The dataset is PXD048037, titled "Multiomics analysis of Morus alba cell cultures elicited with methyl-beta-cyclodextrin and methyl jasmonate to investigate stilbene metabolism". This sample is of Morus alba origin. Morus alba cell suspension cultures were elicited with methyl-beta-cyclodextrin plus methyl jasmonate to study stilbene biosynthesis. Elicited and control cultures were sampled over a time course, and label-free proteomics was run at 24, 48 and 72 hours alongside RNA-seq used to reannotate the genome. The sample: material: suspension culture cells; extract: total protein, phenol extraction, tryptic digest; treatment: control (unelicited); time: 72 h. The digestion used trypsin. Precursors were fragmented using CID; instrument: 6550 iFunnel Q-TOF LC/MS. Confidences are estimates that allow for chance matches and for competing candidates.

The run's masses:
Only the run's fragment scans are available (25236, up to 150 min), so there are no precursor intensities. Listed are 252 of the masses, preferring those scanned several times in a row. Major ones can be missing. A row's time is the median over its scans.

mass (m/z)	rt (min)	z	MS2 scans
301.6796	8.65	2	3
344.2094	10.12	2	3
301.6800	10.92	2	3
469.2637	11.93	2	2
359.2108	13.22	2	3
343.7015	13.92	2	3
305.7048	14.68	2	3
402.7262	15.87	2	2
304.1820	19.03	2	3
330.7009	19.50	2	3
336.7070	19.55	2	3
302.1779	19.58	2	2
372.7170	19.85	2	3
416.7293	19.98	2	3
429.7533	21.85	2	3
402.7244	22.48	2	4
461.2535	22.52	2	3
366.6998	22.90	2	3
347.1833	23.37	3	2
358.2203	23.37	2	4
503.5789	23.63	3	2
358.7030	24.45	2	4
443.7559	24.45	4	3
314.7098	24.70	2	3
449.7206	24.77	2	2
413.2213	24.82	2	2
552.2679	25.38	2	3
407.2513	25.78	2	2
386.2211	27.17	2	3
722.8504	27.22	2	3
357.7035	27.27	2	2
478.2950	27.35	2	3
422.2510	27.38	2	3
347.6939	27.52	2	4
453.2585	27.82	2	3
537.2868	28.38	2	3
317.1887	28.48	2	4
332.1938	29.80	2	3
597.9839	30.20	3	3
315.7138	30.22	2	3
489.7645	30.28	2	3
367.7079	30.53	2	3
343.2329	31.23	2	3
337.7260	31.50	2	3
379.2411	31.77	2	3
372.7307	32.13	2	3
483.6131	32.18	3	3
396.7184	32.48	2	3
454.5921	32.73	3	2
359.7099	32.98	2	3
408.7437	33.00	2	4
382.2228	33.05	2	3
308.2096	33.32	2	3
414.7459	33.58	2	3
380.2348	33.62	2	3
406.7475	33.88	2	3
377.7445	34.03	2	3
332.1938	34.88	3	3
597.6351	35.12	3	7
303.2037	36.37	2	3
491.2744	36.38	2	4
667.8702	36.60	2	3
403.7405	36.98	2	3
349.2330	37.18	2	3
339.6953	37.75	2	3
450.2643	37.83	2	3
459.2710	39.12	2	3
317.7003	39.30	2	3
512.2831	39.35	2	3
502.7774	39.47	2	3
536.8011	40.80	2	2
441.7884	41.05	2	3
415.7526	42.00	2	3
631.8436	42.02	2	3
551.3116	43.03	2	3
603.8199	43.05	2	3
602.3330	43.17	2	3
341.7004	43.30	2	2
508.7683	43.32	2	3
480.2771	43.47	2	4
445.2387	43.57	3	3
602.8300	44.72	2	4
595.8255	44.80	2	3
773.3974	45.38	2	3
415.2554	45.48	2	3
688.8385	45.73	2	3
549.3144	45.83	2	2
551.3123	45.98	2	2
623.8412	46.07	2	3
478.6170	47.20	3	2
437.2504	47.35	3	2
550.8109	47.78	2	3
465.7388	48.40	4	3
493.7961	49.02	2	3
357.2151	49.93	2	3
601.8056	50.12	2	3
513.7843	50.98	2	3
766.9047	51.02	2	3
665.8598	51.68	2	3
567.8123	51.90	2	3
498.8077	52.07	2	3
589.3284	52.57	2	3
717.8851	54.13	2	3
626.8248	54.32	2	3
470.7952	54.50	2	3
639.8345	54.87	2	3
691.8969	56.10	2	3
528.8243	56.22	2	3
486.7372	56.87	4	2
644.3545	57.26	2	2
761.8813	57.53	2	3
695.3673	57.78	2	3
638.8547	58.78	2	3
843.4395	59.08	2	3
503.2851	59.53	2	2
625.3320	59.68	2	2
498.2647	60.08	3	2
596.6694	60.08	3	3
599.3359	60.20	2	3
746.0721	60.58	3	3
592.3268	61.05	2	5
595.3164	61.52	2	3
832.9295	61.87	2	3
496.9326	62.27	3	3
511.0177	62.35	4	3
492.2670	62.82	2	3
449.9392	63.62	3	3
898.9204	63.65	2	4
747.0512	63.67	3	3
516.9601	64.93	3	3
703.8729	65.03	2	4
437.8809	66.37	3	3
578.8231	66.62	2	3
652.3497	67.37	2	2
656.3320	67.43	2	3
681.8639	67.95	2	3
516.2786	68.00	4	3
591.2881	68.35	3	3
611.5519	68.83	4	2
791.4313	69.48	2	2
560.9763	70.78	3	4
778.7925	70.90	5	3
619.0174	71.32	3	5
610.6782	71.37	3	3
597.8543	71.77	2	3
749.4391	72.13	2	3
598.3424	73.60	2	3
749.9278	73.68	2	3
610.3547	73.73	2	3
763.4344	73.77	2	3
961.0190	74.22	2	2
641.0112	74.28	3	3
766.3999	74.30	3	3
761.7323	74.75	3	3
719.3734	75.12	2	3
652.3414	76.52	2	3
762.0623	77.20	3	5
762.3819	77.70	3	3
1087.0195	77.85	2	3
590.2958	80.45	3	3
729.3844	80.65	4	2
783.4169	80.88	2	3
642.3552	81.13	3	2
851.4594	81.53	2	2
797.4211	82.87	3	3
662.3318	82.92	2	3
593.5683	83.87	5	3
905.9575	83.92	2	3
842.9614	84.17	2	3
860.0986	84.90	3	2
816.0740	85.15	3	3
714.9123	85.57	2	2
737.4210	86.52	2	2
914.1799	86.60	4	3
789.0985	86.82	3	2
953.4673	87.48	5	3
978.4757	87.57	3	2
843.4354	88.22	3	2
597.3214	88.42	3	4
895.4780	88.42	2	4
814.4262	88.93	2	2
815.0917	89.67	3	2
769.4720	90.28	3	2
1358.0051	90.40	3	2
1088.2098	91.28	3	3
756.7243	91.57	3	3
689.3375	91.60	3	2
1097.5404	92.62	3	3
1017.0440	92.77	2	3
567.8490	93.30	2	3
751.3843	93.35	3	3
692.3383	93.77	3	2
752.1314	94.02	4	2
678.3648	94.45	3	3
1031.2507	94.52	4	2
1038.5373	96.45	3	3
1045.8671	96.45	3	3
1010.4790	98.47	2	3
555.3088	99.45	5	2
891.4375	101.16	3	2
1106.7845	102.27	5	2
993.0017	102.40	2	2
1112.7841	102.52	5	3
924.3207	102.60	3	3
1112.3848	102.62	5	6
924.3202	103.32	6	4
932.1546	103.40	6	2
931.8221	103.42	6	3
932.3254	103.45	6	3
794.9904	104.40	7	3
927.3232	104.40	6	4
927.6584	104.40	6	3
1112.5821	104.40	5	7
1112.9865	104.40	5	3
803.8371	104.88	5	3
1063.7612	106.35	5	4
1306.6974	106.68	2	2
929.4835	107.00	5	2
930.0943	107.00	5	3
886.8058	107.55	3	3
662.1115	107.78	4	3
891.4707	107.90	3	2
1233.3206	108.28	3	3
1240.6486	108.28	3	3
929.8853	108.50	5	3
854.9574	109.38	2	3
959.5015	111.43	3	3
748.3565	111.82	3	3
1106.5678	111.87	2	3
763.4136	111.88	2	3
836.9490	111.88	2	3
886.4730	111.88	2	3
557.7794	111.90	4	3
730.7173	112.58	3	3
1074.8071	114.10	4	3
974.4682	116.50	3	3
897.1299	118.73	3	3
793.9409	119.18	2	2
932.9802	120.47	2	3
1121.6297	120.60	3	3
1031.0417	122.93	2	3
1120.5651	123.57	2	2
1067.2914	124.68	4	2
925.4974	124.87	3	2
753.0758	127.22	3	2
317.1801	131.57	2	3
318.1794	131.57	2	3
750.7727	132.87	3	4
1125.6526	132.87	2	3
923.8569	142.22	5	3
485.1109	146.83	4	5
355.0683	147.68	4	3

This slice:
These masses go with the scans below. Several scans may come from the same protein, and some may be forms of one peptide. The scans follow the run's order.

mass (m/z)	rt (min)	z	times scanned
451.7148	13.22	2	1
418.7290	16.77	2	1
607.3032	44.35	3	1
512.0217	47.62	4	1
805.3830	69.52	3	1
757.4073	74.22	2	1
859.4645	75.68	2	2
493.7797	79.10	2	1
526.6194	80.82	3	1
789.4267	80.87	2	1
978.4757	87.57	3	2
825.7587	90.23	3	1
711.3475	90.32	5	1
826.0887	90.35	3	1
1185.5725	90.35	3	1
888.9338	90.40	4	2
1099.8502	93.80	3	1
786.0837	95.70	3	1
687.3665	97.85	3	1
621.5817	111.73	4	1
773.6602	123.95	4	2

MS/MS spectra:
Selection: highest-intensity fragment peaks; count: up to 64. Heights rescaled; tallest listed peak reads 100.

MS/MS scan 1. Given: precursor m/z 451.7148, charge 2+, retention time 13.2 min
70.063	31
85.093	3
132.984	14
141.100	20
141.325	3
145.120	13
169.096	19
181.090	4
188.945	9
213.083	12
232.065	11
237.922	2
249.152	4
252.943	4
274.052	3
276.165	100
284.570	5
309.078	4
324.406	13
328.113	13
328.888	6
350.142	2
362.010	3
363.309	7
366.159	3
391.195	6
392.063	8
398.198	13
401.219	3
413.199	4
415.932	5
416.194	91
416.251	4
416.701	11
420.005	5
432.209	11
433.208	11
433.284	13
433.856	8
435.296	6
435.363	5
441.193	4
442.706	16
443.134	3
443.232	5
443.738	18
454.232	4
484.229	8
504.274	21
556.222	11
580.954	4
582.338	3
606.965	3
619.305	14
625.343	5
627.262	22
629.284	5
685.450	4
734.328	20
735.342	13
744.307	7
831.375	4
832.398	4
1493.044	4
Annotated peaks: 276.165 y(2) +TR, 391.195 y(3) +D, 504.274 y(4) +L, 619.305 y(5) +D, 734.328 y(6) +D, 831.375 y(7) +P, 416.194 y(7)++, 169.096 b(2) +AP, 627.262 b(6), 141.100 a(2), 442.706 prec-H2O++, 328.113 int. PDD, 441.193 int. PDDL, 556.222 int. PDDLD, 70.063 immonium P
Putative IDs:
* APDDLDTR: very strong, 99%

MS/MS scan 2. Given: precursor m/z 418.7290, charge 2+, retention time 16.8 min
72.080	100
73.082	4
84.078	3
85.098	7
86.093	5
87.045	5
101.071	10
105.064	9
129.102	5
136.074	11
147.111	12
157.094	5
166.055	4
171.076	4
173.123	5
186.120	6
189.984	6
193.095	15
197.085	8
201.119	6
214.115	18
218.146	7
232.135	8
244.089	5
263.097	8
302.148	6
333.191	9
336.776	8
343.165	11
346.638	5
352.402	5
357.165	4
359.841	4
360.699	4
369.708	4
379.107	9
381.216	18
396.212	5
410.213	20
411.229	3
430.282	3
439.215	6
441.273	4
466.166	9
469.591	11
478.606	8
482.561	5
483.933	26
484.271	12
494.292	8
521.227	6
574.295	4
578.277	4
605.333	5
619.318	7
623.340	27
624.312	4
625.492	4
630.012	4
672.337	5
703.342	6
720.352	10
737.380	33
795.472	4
Annotated peaks: 147.111 y(1) +K, 218.146 y(2) +A, 381.216 y(3) +Y, 494.292 y(4) +I, 623.340 y(5) +E, 737.380 y(6) +N, 214.115 b(2) +VN, 343.165 b(3) +E, 619.318 b(5) +IY, 129.102 y(1)-H2O, 201.119 y(2)-NH3, 605.333 y(5)-H2O, 720.352 y(6)-NH3, 439.215 b(4)-NH3, 672.337 b(6)-H2O, 410.213 prec-NH3++, 72.080 immonium V, 136.074 immonium Y, 73.082 immonium V iso1
Putative IDs:
* VNEIYAK: very strong, 99%

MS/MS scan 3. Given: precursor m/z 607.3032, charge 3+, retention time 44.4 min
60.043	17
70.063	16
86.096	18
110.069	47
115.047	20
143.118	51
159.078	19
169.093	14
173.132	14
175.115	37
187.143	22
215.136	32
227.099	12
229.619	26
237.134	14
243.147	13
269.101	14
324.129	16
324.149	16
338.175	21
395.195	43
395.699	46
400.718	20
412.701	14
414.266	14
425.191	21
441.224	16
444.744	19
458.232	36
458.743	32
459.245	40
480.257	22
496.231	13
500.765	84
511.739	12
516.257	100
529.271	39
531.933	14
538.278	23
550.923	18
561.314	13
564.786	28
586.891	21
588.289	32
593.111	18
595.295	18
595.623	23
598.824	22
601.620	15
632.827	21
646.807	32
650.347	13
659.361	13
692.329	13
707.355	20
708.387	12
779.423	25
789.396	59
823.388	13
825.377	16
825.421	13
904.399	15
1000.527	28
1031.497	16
Annotated peaks: 175.115 y(1) +R, 458.232 y(4) +PAD, 229.619 y(4)++, 529.271 y(5) +A, 692.329 y(6) +Y, 789.396 y(7) +P, 395.195 y(7)++, 904.399 y(8) +D, 825.377 y(15)++, 588.289 y(16)+++ +L, 496.231 b(5), 595.295 b(6) +V, 708.387 b(7) +I, 779.423 b(8) +A, 458.743 b(9)++ +H, 1031.497 b(10) +D, 516.257 b(10)++, 564.786 b(11)++ +P, 823.388 b(16)++, 143.118 a(2), 601.620 prec-NH3+++, 237.134 int. HV, 324.129 int. AHD, 425.191 int. GMHV, 70.063 immonium P, 86.096 immonium L/I, 110.069 immonium H
Putative IDs:
* GLGMHVIAHDPYAPADR: very strong, 98%

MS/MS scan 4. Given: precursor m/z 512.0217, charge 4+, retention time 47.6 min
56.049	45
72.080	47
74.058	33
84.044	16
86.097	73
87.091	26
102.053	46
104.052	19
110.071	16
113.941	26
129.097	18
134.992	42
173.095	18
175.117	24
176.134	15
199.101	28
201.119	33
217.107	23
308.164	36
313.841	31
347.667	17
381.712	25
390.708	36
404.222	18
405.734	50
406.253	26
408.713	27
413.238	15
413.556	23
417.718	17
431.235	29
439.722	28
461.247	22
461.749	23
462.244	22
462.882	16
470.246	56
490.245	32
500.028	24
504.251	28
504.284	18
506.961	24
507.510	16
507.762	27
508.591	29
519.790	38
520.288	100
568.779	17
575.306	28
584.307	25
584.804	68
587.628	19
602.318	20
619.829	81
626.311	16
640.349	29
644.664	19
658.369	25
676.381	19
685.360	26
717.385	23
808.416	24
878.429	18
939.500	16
Annotated peaks: 175.117 y(1) +R, 640.349 y(5), 405.734 y(7)++ +GL, 939.500 y(8) +E, 470.246 y(8)++, 313.841 y(8)+++, 519.790 y(9)++ +V, 584.307 y(10)++ +E, 619.829 y(11)++ +A, 413.556 y(11)+++, 685.360 y(12)++ +M, 644.664 y(18)+++, 504.284 b(5), 676.381 b(7) +AT, 504.251 b(10)++ +MAE, 461.247 y(8)-H2O++, 461.749 y(8)-NH3++, 575.306 y(10)-H2O++, 658.369 b(7)-H2O, 507.510 prec-H2O++++, 507.762 prec-NH3++++, 72.080 immonium V, 84.044 immonium E-H2O, 86.097 immonium L/I, 104.052 immonium M, 110.071 immonium H
Putative IDs:
* LGPHVATMAEVEGLEAHKR: very strong, 99%

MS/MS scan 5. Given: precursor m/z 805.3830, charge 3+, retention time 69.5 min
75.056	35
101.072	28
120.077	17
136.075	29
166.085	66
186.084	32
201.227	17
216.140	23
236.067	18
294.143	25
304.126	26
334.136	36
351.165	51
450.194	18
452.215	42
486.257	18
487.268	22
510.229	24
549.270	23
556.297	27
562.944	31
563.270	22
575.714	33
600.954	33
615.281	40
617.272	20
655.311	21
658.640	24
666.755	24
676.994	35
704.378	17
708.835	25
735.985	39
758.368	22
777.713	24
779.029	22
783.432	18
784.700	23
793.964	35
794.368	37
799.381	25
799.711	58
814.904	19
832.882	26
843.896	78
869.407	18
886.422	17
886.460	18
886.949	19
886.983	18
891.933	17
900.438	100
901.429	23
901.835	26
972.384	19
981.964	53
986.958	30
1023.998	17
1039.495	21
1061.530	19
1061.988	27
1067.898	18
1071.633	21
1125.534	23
Annotated peaks: 166.085 y(1) +F, 294.143 y(2) +Q, 351.165 y(3) +G, 452.215 y(4) +T, 615.281 y(5) +Y, 510.229 b(5), 758.368 b(14)++, 843.896 b(16)++ +NG, 900.438 b(17)++ +I, 981.964 b(18)++ +Y, 334.136 y(3)-NH3, 891.933 b(17)-NH3++, 1023.998 b(19)-NH3++, 799.381 prec-H2O+++, 799.711 prec-NH3+++, 101.072 immonium Q, 136.075 immonium Y
Putative IDs:
* DHASVQINVGHLDENGIYTGQF: strong, 90%

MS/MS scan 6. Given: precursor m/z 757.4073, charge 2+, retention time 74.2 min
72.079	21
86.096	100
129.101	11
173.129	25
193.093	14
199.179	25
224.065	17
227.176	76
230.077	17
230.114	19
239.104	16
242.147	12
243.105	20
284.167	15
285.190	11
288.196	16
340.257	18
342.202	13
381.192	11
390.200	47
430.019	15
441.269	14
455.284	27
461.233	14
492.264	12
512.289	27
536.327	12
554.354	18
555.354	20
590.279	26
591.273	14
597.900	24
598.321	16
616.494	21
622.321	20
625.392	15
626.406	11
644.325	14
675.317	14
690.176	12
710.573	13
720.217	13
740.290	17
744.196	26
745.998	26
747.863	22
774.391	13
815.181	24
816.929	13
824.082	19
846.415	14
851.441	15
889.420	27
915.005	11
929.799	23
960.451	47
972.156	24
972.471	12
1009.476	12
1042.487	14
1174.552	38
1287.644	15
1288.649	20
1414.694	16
Annotated peaks: 390.200 y(3) +NEK, 461.233 y(4) +A, 590.279 y(5) +E, 774.391 y(7) +AL, 889.420 y(8) +D, 960.451 y(9) +A, 1174.552 y(11) +DV, 1287.644 y(12) +L, 644.325 y(12)++, 227.176 b(2) +IL, 340.257 b(3) +L, 455.284 b(4) +D, 554.354 b(5) +V, 625.392 b(6) +A, 129.101 y(1)-H2O, 1042.487 y(10)-NH3, 199.179 a(2), 342.202 int. LLD, 441.269 int. LLDV, 72.079 immonium V, 86.096 immonium L/I, 1288.649 y(12) iso1
Putative IDs:
* ILLDVADALEANEK: very strong, 99%

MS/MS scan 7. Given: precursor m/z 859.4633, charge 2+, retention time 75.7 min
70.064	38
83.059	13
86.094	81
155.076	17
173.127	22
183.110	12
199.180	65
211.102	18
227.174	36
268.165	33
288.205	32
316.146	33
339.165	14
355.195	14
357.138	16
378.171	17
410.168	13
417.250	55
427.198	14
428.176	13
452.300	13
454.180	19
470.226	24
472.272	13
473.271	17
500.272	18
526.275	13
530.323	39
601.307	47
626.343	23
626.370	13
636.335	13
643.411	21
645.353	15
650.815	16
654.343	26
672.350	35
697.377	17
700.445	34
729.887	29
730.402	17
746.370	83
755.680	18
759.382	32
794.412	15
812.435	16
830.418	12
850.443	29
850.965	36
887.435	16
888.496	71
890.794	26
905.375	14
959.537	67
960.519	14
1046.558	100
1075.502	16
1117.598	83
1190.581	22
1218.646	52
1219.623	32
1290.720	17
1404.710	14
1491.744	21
Annotated peaks: 288.205 y(2) +LR, 417.250 y(3) +E, 530.323 y(4) +I, 643.411 y(5) +L, 700.445 y(6) +G, 888.496 y(8) +GM, 959.537 y(9) +A, 1046.558 y(10) +S, 1117.598 y(11) +A, 1218.646 y(12) +T, 645.353 y(13)++ +A, 1404.710 y(14) +D, 1491.744 y(15) +S, 746.370 y(15)++, 227.174 b(2) +LI, 500.272 b(5) +SDA, 601.307 b(6) +T, 672.350 b(7) +A, 759.382 b(8) +S, 830.418 b(9) +A, 887.435 b(10) +G, 1075.502 b(12) +MG, 636.335 y(13)-H2O++, 794.412 y(16)-NH3++, 654.343 b(7)-H2O, 199.180 a(2), 472.272 a(5), 850.443 prec-H2O++, 316.146 int. ISD, 86.094 immonium L/I
Putative IDs:
* LISDATASAGMGLIELR: very strong, 99%

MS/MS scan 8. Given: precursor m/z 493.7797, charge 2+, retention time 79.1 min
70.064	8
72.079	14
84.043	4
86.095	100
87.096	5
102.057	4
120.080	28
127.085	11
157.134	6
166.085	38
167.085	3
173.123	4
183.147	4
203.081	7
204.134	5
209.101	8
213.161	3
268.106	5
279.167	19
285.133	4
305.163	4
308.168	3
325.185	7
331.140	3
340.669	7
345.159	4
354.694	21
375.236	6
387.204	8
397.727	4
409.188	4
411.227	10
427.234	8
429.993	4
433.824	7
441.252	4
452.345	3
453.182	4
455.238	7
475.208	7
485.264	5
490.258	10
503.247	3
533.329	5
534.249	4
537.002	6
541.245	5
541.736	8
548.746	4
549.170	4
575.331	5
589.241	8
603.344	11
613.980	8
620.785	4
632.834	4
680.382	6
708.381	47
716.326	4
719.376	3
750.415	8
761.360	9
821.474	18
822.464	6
Annotated peaks: 166.085 y(1) +F, 279.167 y(2) +I, 285.133 b(2) +FH, 455.238 b(4) +GL, 305.163 b(6)++ +PG, 708.381 b(7) +V, 354.694 b(7)++, 821.474 b(8) +I, 680.382 a(7), 485.264 prec-NH3++, 213.161 int. VI, 308.168 int. HGL, 325.185 int. GLPG, 70.064 immonium P, 72.079 immonium V, 86.095 immonium L/I, 120.080 immonium F
Putative IDs:
* FHGLPGVIF: strong, 95%

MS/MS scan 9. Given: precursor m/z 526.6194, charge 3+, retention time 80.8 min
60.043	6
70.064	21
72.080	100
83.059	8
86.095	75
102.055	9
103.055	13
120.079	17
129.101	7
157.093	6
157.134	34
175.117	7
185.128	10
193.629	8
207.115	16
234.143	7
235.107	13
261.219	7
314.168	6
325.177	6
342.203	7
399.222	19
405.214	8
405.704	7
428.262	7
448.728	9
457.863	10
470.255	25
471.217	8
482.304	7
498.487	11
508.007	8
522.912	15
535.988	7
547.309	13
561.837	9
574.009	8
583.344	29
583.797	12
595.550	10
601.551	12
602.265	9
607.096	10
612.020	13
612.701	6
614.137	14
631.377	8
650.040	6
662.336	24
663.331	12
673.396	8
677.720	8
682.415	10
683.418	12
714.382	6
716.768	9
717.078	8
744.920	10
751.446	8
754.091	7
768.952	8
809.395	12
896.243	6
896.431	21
Annotated peaks: 234.143 y(2) +SK, 547.309 y(5) +EAL, 662.336 y(6) +D, 809.395 y(7) +F, 896.431 y(8) +S, 448.728 y(8)++, 185.128 b(2) +AI, 470.255 b(5) +GVE, 583.344 b(6) +L, 682.415 b(7) +V, 129.101 y(1)-H2O, 751.446 b(8)-H2O, 157.134 a(2), 235.107 int. SF, 314.168 int. EAL, 342.203 int. VEL, 399.222 int. IGVE, 72.080 immonium V, 86.095 immonium L/I, 102.055 immonium E, 120.079 immonium F
Putative IDs:
* AIGVELVSFDEALSK: very strong, 99%

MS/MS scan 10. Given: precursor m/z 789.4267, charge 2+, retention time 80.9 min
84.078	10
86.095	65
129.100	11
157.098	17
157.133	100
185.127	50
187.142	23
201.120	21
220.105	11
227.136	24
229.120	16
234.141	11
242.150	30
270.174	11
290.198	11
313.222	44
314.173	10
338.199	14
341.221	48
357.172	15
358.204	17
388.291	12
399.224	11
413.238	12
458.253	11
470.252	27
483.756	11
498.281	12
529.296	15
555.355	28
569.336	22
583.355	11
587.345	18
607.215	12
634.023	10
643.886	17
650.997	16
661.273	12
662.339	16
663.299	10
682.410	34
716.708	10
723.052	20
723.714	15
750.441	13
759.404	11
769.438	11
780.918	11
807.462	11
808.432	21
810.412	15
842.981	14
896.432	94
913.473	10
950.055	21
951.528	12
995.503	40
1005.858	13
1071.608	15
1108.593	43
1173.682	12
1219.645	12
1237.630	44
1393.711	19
The same neutral mass as scan 9, in a different charge state and at about the same time. Recurring here: scan 9's b(2), b(5), b(6), b(7), y(2), y(6) and y(8).
Annotated peaks: 234.141 y(2) +SK, 662.339 y(6), 896.432 y(8) +SF, 995.503 y(9) +V, 1108.593 y(10) +L, 1237.630 y(11) +E, 1393.711 y(13) +GV, 185.127 b(2) +AI, 242.150 b(3) +G, 341.221 b(4) +V, 470.252 b(5) +E, 583.355 b(6) +L, 682.410 b(7) +V, 769.438 b(8) +S, 529.296 y(5)-H2O, 1219.645 y(11)-H2O, 157.133 a(2), 313.222 a(4), 780.918 prec-NH3++, 157.098 int. GV, 229.120 int. VE, 314.173 int. EAL, 399.224 int. IGVE, 86.095 immonium L/I
Putative IDs:
* AIGVELVSFDEALSK: very strong, 99%

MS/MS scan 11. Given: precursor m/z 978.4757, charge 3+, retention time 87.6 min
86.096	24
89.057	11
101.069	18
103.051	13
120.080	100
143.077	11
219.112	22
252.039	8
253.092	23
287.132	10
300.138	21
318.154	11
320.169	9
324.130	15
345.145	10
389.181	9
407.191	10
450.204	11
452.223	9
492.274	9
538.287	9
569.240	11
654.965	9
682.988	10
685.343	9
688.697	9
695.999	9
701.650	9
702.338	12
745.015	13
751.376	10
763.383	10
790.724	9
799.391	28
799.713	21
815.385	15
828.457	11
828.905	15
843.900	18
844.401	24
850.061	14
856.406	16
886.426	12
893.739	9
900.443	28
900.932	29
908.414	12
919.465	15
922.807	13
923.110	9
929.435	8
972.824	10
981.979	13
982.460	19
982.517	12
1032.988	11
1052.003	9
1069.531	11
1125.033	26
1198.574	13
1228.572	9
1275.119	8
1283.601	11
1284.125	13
Relative to scan 5, this peptide measures about 519.28 Da heavier. Shared peaks include that scan's b(16)++, b(17)++ and b(18)++.
Annotated peaks: 538.287 y(5), 685.343 y(6) +F, 253.092 b(2) +DH, 324.130 b(3) +A, 751.376 b(7), 815.385 b(15)++, 843.900 b(16)++ +G, 900.443 b(17)++ +I, 981.979 b(18)++ +Y, 1125.033 b(21)++ +TGQ, 1198.574 b(22)++ +F, 1052.003 b(20)-H2O++, 1283.601 b(24)-H2O++, 407.191 int. STFA, 86.096 immonium L/I, 101.069 immonium Q, 120.080 immonium F, 844.401 b(16)++ iso1
Putative IDs:
* DHASVQINVGHLDENGIYTGQFSTFAL: strong, 90%

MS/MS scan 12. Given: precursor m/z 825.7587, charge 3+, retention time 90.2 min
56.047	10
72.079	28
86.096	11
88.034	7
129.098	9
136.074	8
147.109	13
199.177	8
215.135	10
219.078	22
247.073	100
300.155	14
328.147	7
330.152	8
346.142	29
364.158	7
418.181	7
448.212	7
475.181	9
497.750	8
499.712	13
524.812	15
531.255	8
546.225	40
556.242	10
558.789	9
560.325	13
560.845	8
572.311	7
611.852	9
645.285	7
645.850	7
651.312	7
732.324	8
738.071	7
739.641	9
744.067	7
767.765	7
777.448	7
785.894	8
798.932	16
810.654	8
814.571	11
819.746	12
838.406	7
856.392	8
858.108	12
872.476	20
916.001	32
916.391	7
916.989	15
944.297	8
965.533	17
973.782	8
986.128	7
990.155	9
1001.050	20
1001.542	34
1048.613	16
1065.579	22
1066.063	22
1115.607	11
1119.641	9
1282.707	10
Annotated peaks: 1048.613 y(9), 524.812 y(9)++, 1119.641 y(10) +A, 560.325 y(10)++, 1282.707 y(11) +Y, 798.932 y(14)++ +SNL, 872.476 y(15)++ +F, 916.001 y(16)++ +S, 965.533 y(17)++ +V, 1001.050 y(18)++ +A, 1065.579 y(19)++ +E, 247.073 b(2) +DM, 346.142 b(3) +V, 475.181 b(4) +E, 546.225 b(5) +A, 645.285 b(6) +V, 732.324 b(7) +S, 219.078 a(2), 819.746 prec-H2O+++, 300.155 int. VEA, 364.158 int. PEH, 72.079 immonium V, 86.096 immonium L/I, 136.074 immonium Y
Putative IDs:
* DMVEAVSFSNLYAPEHLIVNVK: strong, 90%

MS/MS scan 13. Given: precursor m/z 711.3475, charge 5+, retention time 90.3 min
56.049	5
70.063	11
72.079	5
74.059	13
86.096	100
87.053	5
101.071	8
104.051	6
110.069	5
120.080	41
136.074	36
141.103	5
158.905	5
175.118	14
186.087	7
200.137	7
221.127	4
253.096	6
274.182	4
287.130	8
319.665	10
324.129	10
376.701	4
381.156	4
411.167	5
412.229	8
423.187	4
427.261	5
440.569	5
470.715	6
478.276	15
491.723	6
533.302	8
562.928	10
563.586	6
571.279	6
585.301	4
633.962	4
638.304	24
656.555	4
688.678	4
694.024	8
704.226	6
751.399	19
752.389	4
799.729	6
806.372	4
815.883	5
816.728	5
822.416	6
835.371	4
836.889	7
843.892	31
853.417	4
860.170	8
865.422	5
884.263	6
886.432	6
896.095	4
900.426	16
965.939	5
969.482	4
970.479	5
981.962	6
Against scan 11, the neutral mass is about 619.30 Da heavier. The peaks in common include scan 11's b(2), b(3), b(16)++, b(17)++ and b(18)++.
Annotated peaks: 175.118 y(1) +R, 274.182 y(2) +V, 478.276 y(4) +GF, 638.304 y(5) +C[Carbamidomethyl], 751.399 y(6) +L, 822.416 y(7) +A, 969.482 y(8) +F, 253.096 b(2) +DH, 324.129 b(3) +A, 411.167 b(4) +S, 865.422 b(8), 843.892 b(16)++, 562.928 b(16)+++, 900.426 b(17)++ +I, 981.962 b(18)++ +Y, 571.279 b(11)-NH3++, 806.372 b(15)-H2O++, 835.371 b(16)-NH3++, 186.087 int. GQ, 72.079 immonium V, 74.059 immonium T, 86.096 immonium L/I, 87.053 immonium N, 101.071 immonium Q, 110.069 immonium H, 120.080 immonium F, 136.074 immonium Y, 970.479 y(8) iso1
Putative IDs:
* DHASVQINVGHLDENGIYTGQFSTFALC[Carbamidomethyl]GFVR: strong, 90%

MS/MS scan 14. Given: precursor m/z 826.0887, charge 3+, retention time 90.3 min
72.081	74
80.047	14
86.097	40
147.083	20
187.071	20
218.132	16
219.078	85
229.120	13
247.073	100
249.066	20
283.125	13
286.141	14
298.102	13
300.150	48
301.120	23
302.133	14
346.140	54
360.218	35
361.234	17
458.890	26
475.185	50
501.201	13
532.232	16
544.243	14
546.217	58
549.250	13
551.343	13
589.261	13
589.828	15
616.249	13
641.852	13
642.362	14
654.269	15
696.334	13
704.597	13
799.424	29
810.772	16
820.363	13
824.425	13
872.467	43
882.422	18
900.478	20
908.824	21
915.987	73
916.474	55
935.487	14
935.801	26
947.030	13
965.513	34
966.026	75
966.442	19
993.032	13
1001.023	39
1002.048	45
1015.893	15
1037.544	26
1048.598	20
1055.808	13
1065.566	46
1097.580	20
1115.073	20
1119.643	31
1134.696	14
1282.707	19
Annotated peaks: 360.218 y(3) +NVK, 1048.598 y(9), 1119.643 y(10) +A, 1282.707 y(11) +Y, 641.852 y(11)++, 872.467 y(15)++, 915.987 y(16)++ +S, 965.513 y(17)++ +V, 1001.023 y(18)++ +A, 1065.566 y(19)++ +E, 1115.073 y(20)++ +V, 247.073 b(2) +DM, 346.140 b(3) +V, 475.185 b(4) +E, 546.217 b(5) +A, 219.078 a(2), 300.150 int. VEA, 72.081 immonium V, 86.097 immonium L/I
Putative IDs:
* DMVEAVSFSNLYAPEHLIVNVK isolated at M+1: strong, 90%

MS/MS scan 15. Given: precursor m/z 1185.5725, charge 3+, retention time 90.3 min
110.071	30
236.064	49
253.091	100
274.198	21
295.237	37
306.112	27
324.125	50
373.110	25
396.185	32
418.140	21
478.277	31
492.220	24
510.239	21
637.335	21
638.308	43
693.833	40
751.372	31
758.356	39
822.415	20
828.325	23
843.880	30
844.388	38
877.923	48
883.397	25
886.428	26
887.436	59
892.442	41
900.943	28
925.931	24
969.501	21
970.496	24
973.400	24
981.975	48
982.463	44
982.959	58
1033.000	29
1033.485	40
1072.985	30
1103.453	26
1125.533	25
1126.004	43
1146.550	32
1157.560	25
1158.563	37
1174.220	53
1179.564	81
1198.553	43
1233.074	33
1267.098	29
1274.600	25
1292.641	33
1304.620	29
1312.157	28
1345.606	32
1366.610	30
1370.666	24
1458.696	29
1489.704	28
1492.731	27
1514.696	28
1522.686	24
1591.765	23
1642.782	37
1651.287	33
Annotated peaks: 478.277 y(4), 638.308 y(5) +C[Carbamidomethyl], 822.415 y(7) +AL, 969.501 y(8) +F, 1157.560 y(10) +ST, 1304.620 y(11) +F, 1489.704 y(13) +GQ, 1198.553 y(21)++, 1267.098 y(22)++ +H, 1651.287 y(30)++, 253.091 b(2) +DH, 324.125 b(3) +A, 510.239 b(5) +SV, 751.372 b(7) +QI, 1158.563 b(11), 693.833 b(13)++ +LD, 758.356 b(14)++ +E, 844.388 b(16)++ +N[Deamidated]G, 900.943 b(17)++ +I, 982.463 b(18)++ +Y, 1033.000 b(19)++ +T, 1125.533 b(21)++ +GQ, 1366.610 b(25)++, 1458.696 b(27)++ +AL, 1642.782 y(30)-NH3++, 492.220 b(5)-H2O, 1179.564 prec-NH3+++, 110.071 immonium H, 970.496 y(8) iso1, 982.959 b(18)++ iso1
Putative IDs:
* DHASVQINVGHLDEN[Deamidated]GIYTGQFSTFALC[Carbamidomethyl]GFVR isolated at M+1: moderate, 80%
* DHASVQINVGHLDENGIYTGQFSTFALC[Carbamidomethyl]GFVR isolated at M+2: very weak, 5%
A deamidated peptide is hard to tell from a heavier isotope of the unmodified one.

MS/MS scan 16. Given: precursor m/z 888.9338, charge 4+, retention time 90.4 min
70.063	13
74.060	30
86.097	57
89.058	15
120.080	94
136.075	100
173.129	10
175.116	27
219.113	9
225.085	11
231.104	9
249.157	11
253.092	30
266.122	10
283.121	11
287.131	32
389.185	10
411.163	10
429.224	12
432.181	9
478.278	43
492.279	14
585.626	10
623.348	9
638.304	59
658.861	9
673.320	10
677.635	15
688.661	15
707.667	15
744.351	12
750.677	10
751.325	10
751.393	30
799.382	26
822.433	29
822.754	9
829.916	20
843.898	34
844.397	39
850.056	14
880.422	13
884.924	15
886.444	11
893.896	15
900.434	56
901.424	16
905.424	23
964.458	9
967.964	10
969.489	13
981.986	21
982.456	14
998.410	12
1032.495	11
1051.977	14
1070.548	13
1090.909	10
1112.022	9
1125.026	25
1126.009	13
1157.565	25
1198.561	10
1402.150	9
The same neutral mass as scan 13, at another charge and at about the same time. Recurring here: scan 13's b(16)++, b(17)++, y(1), y(4), y(5), y(6), y(7) and y(8).
Annotated peaks: 175.116 y(1) +R, 478.278 y(4) +GFV, 638.304 y(5) +C[Carbamidomethyl], 751.393 y(6) +L, 822.433 y(7) +A, 969.489 y(8) +F, 1070.548 y(9) +T, 1157.565 y(10) +S, 253.092 b(2) +DH, 411.163 b(4) +AS, 843.898 b(16)++, 900.434 b(17)++ +I, 981.986 b(18)++ +Y, 1032.495 b(19)++ +T, 688.661 b(19)+++, 707.667 b(20)+++ +G, 1125.026 b(21)++ +Q, 1198.561 b(22)++ +F, 799.382 b(22)+++, 219.113 int. FA, 287.131 int. TGQ, 74.060 immonium T, 86.097 immonium L/I, 120.080 immonium F, 136.075 immonium Y, 844.397 b(16)++ iso1
Putative IDs:
* DHASVQINVGHLDENGIYTGQFSTFALC[Carbamidomethyl]GFVR: very strong, 99%

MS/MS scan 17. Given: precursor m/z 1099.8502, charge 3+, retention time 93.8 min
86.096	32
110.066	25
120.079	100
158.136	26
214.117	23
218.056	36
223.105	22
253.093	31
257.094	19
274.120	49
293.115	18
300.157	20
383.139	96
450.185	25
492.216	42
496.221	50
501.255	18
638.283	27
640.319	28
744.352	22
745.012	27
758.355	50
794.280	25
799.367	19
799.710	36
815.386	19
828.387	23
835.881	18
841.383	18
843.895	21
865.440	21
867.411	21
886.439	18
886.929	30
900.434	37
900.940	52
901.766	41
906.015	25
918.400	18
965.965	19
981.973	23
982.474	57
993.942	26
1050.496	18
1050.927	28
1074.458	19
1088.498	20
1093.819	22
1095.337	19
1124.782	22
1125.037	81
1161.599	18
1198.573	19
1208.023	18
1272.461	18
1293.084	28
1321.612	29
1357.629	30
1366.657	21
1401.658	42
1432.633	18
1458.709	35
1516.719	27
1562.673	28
Relative to scan 13, the neutral mass is about 255.17 Da lighter. The peaks in common include scan 13's b(2), b(16)++, b(17)++ and b(18)++. Shifted by that mass: scan 13's y(4) to 223.105 (y(2) here), y(5) to 383.139 (y(3) here), y(6) to 496.221 (y(4) here).
Annotated peaks: 223.105 y(2) +GF, 383.139 y(3) +C[Carbamidomethyl], 496.221 y(4) +L, 815.386 y(7) +TFA, 253.093 b(2) +DH, 638.283 b(6), 758.355 b(14)++, 843.895 b(16)++ +NG, 900.434 b(17)++ +I, 981.973 b(18)++ +Y, 1125.037 b(21)++ +TGQ, 1198.573 b(22)++ +F, 1401.658 b(26)++, 1321.612 y(24)-H2O++, 492.216 b(5)-H2O, 1357.629 b(25)-NH3++, 86.096 immonium L/I, 120.079 immonium F, 900.940 b(17)++ iso1
Putative IDs:
* DHASVQINVGHLDENGIYTGQFSTFALC[Carbamidomethyl]GF: strong, 90%

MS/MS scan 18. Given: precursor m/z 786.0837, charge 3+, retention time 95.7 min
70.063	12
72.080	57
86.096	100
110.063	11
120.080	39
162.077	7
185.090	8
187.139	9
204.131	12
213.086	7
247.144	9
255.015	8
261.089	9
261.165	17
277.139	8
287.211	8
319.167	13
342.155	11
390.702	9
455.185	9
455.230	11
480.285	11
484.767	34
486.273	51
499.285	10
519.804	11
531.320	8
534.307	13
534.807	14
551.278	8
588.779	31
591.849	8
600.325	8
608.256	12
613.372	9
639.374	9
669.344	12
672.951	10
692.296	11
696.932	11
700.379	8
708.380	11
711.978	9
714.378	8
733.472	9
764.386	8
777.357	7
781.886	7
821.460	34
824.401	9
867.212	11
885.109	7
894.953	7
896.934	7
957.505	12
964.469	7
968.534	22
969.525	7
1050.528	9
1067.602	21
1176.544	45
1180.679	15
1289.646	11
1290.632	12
Annotated peaks: 486.273 y(4), 714.378 y(6) +ID, 964.469 y(8) +SY, 1176.544 y(10) +PD, 588.779 y(10)++, 1289.646 y(11) +L, 342.155 b(3) +FHG, 708.380 b(7), 821.460 b(8) +I, 968.534 b(9) +F, 484.767 b(9)++, 1067.602 b(10) +V, 534.307 b(10)++, 1180.679 b(11) +L, 639.374 b(12)++ +P, 185.090 int. PD-CO, 213.086 int. PD, 247.144 int. FV, 455.185 int. DPQN, 613.372 int. PGVIFV, 70.063 immonium P, 72.080 immonium V, 86.096 immonium L/I, 120.080 immonium F, 534.807 b(10)++ iso1
Putative IDs:
* FHGLPGVIFVLPDSYIDPQNK: very strong, 99%

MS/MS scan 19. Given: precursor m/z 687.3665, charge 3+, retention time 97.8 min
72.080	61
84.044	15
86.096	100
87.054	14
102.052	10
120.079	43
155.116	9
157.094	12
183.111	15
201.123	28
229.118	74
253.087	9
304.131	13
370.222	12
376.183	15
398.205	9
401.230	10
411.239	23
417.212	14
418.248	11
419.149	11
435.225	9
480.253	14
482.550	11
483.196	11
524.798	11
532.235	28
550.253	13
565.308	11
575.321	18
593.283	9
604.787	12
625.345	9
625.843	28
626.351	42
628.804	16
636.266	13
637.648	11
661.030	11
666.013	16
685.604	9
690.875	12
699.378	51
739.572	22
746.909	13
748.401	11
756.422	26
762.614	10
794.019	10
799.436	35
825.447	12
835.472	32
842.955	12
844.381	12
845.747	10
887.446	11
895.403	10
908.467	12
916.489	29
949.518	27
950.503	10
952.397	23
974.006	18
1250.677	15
Annotated peaks: 411.239 y(3) +HVR, 625.345 y(5) +VD, 835.472 y(7) +PI, 418.248 y(7)++, 949.518 y(8) +N, 524.798 y(9)++ +V, 575.321 y(10)++ +T, 1250.677 y(11) +T, 625.843 y(11)++, 699.378 y(12)++ +F, 799.436 y(14)++ +SI, 842.955 y(15)++ +S, 916.489 y(16)++ +F, 974.006 y(17)++ +D, 229.118 b(2) +ID, 376.183 b(3) +F, 550.253 b(5) +SS, 690.875 y(12)-NH3++, 746.909 y(13)-H2O++, 532.235 b(5)-H2O, 201.123 a(2), 435.225 int. FSSI, 72.080 immonium V, 86.096 immonium L/I, 87.054 immonium N, 120.079 immonium F
Putative IDs:
* IDFSSIFTTVNPIVDHVR: very strong, 99%

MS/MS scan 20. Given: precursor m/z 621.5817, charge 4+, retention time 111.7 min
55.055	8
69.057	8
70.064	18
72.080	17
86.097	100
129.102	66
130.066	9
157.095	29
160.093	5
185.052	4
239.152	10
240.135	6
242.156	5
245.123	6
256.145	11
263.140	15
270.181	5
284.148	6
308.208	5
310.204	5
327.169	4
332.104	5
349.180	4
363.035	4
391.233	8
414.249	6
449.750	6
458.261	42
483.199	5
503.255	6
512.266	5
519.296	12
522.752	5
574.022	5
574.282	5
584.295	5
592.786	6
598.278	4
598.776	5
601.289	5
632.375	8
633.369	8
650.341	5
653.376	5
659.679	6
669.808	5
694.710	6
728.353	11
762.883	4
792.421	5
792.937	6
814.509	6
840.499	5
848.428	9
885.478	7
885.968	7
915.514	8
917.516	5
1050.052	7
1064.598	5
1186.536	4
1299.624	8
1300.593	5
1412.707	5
Annotated peaks: 263.140 y(2) +PF, 391.233 y(3) +K, 519.296 y(4) +Q, 632.375 y(5) +L, 915.514 y(7) +PW, 458.261 y(7)++, 885.478 y(15)++, 1050.052 y(18)++ +DTI, 157.095 b(2) +GV, 270.181 b(3) +I, 601.289 b(6) +DDT, 598.278 b(12)++, 728.353 b(14)++ +FL, 449.750 y(7)-NH3++, 129.102 a(2), 653.376 int. PWLQK, 70.064 immonium P, 72.080 immonium V, 86.097 immonium L/I, 598.776 b(12)++ iso1
Putative IDs:
* GVIDDTIGEGTHFLIPWLQKPF: very strong, 99%

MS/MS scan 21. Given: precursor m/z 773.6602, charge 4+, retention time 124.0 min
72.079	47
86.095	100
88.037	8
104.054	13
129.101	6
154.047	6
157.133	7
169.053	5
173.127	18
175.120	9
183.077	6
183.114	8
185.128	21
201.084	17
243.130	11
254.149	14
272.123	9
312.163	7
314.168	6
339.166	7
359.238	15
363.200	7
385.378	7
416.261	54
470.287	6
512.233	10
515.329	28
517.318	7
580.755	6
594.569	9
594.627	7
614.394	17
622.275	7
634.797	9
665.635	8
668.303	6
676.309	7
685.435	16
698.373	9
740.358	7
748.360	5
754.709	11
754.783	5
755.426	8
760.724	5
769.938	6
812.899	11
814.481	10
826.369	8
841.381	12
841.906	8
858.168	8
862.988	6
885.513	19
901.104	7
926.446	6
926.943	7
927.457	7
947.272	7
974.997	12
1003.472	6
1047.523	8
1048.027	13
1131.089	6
Annotated peaks: 175.120 y(1) +R, 359.238 y(3) +AL, 416.261 y(4) +G, 515.329 y(5) +V, 614.394 y(6) +V, 685.435 y(7) +A, 814.481 y(8) +E, 885.513 y(9) +A, 862.988 y(17)++, 748.360 b(15)++, 812.899 b(16)++ +E, 841.381 b(17)++ +G, 926.446 b(19)++ +VA, 1047.523 b(21)++ +IE, 183.114 b(2)-H2O, 254.149 b(3)-H2O, 173.127 a(2), 157.133 int. AI-CO, 185.128 int. AI, 272.123 int. AEA, 72.079 immonium V, 86.095 immonium L/I, 104.054 immonium M, 926.943 b(19)++ iso1, 1048.027 b(21)++ iso1
Putative IDs:
* VTATPHLGASTMEAQEGVAIEIAEAVVGALR: strong, 90%

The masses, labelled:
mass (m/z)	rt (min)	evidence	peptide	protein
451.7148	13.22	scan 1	APDDLDTR	D-3-phosphoglycerate dehydrogenase (W9RY65)
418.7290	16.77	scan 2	VNEIYAK	Uncharacterized protein (W9R0G1)
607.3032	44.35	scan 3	GLGMHVIAHDPYAPADR	D-3-phosphoglycerate dehydrogenase (W9RY65)
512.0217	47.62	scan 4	LGPHVATMAEVEGLEAHKR	histidinol dehydrogenase (W9RFM1)
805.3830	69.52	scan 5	DHASVQINVGHLDENGIYTGQF	40S ribosomal protein S21 (W9R6P8)
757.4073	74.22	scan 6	ILLDVADALEANEK	Delta-1-pyrroline-5-carboxylate synthase (W9RZG1)
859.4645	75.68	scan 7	LISDATASAGMGLIELR	Prohibitin (W9S8G3)
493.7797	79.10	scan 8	FHGLPGVIF	MORF/ORRM1/DAG-like MORF domain-containing protein (W9ST80)
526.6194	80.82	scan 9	AIGVELVSFDEALSK	D-3-phosphoglycerate dehydrogenase (W9RY65)
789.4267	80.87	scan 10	AIGVELVSFDEALSK	D-3-phosphoglycerate dehydrogenase (W9RY65)
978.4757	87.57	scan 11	DHASVQINVGHLDENGIYTGQFSTFAL	40S ribosomal protein S21 (W9R6P8)
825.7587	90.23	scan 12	DMVEAVSFSNLYAPEHLIVNVK	histidinol dehydrogenase (W9RFM1)
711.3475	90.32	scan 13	DHASVQINVGHLDENGIYTGQFSTFALC[Carbamidomethyl]GFVR	40S ribosomal protein S21 (W9R6P8)
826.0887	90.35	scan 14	DMVEAVSFSNLYAPEHLIVNVK isolated at M+1	histidinol dehydrogenase (W9RFM1)
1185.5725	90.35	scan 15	DHASVQINVGHLDEN[Deamidated]GIYTGQFSTFALC[Carbamidomethyl]GFVR isolated at M+1 (uncertain)	40S ribosomal protein S21 (W9R6P8)
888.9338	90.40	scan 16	DHASVQINVGHLDENGIYTGQFSTFALC[Carbamidomethyl]GFVR	40S ribosomal protein S21 (W9R6P8)
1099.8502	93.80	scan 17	DHASVQINVGHLDENGIYTGQFSTFALC[Carbamidomethyl]GF	40S ribosomal protein S21 (W9R6P8)
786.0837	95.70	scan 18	FHGLPGVIFVLPDSYIDPQNK	MORF/ORRM1/DAG-like MORF domain-containing protein (W9ST80)
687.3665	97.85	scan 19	IDFSSIFTTVNPIVDHVR	histidinol dehydrogenase (W9RFM1)
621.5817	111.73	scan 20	GVIDDTIGEGTHFLIPWLQKPF	Prohibitin (W9S8G3)
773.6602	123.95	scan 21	VTATPHLGASTMEAQEGVAIEIAEAVVGALR	D-3-phosphoglycerate dehydrogenase (W9RY65)

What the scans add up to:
- Scans 1, 3, 9, 10 and 21: 4 peptides of D-3-phosphoglycerate dehydrogenase (L484_027470, W9RY65, Morus notabilis). These scans cover residues 38-54, 57-71, 151-181 and 238-245 of its 420 residues.
- Scans 4, 12, 14 and 19: 3 peptides of histidinol dehydrogenase (L484_025932, W9RFM1, Morus notabilis). These scans cover residues 77-94, 365-386 and 456-474 of its 626 residues.
- Scans 5, 11, 13, 15, 16 and 17: 4 peptides of 40S ribosomal protein S21 (L484_023537, W9R6P8, Morus notabilis). These scans cover residues 28-59 of its 82 residues.
- Scans 7 and 20: 2 peptides of Prohibitin (L484_017655, W9S8G3, Morus notabilis). These scans cover residues 49-70 and 228-244 of its 279 residues.
- Scans 8 and 18: 2 peptides of MORF/ORRM1/DAG-like MORF domain-containing protein (L484_003751, W9ST80, Morus notabilis). These scans cover residues 163-183 of its 461 residues.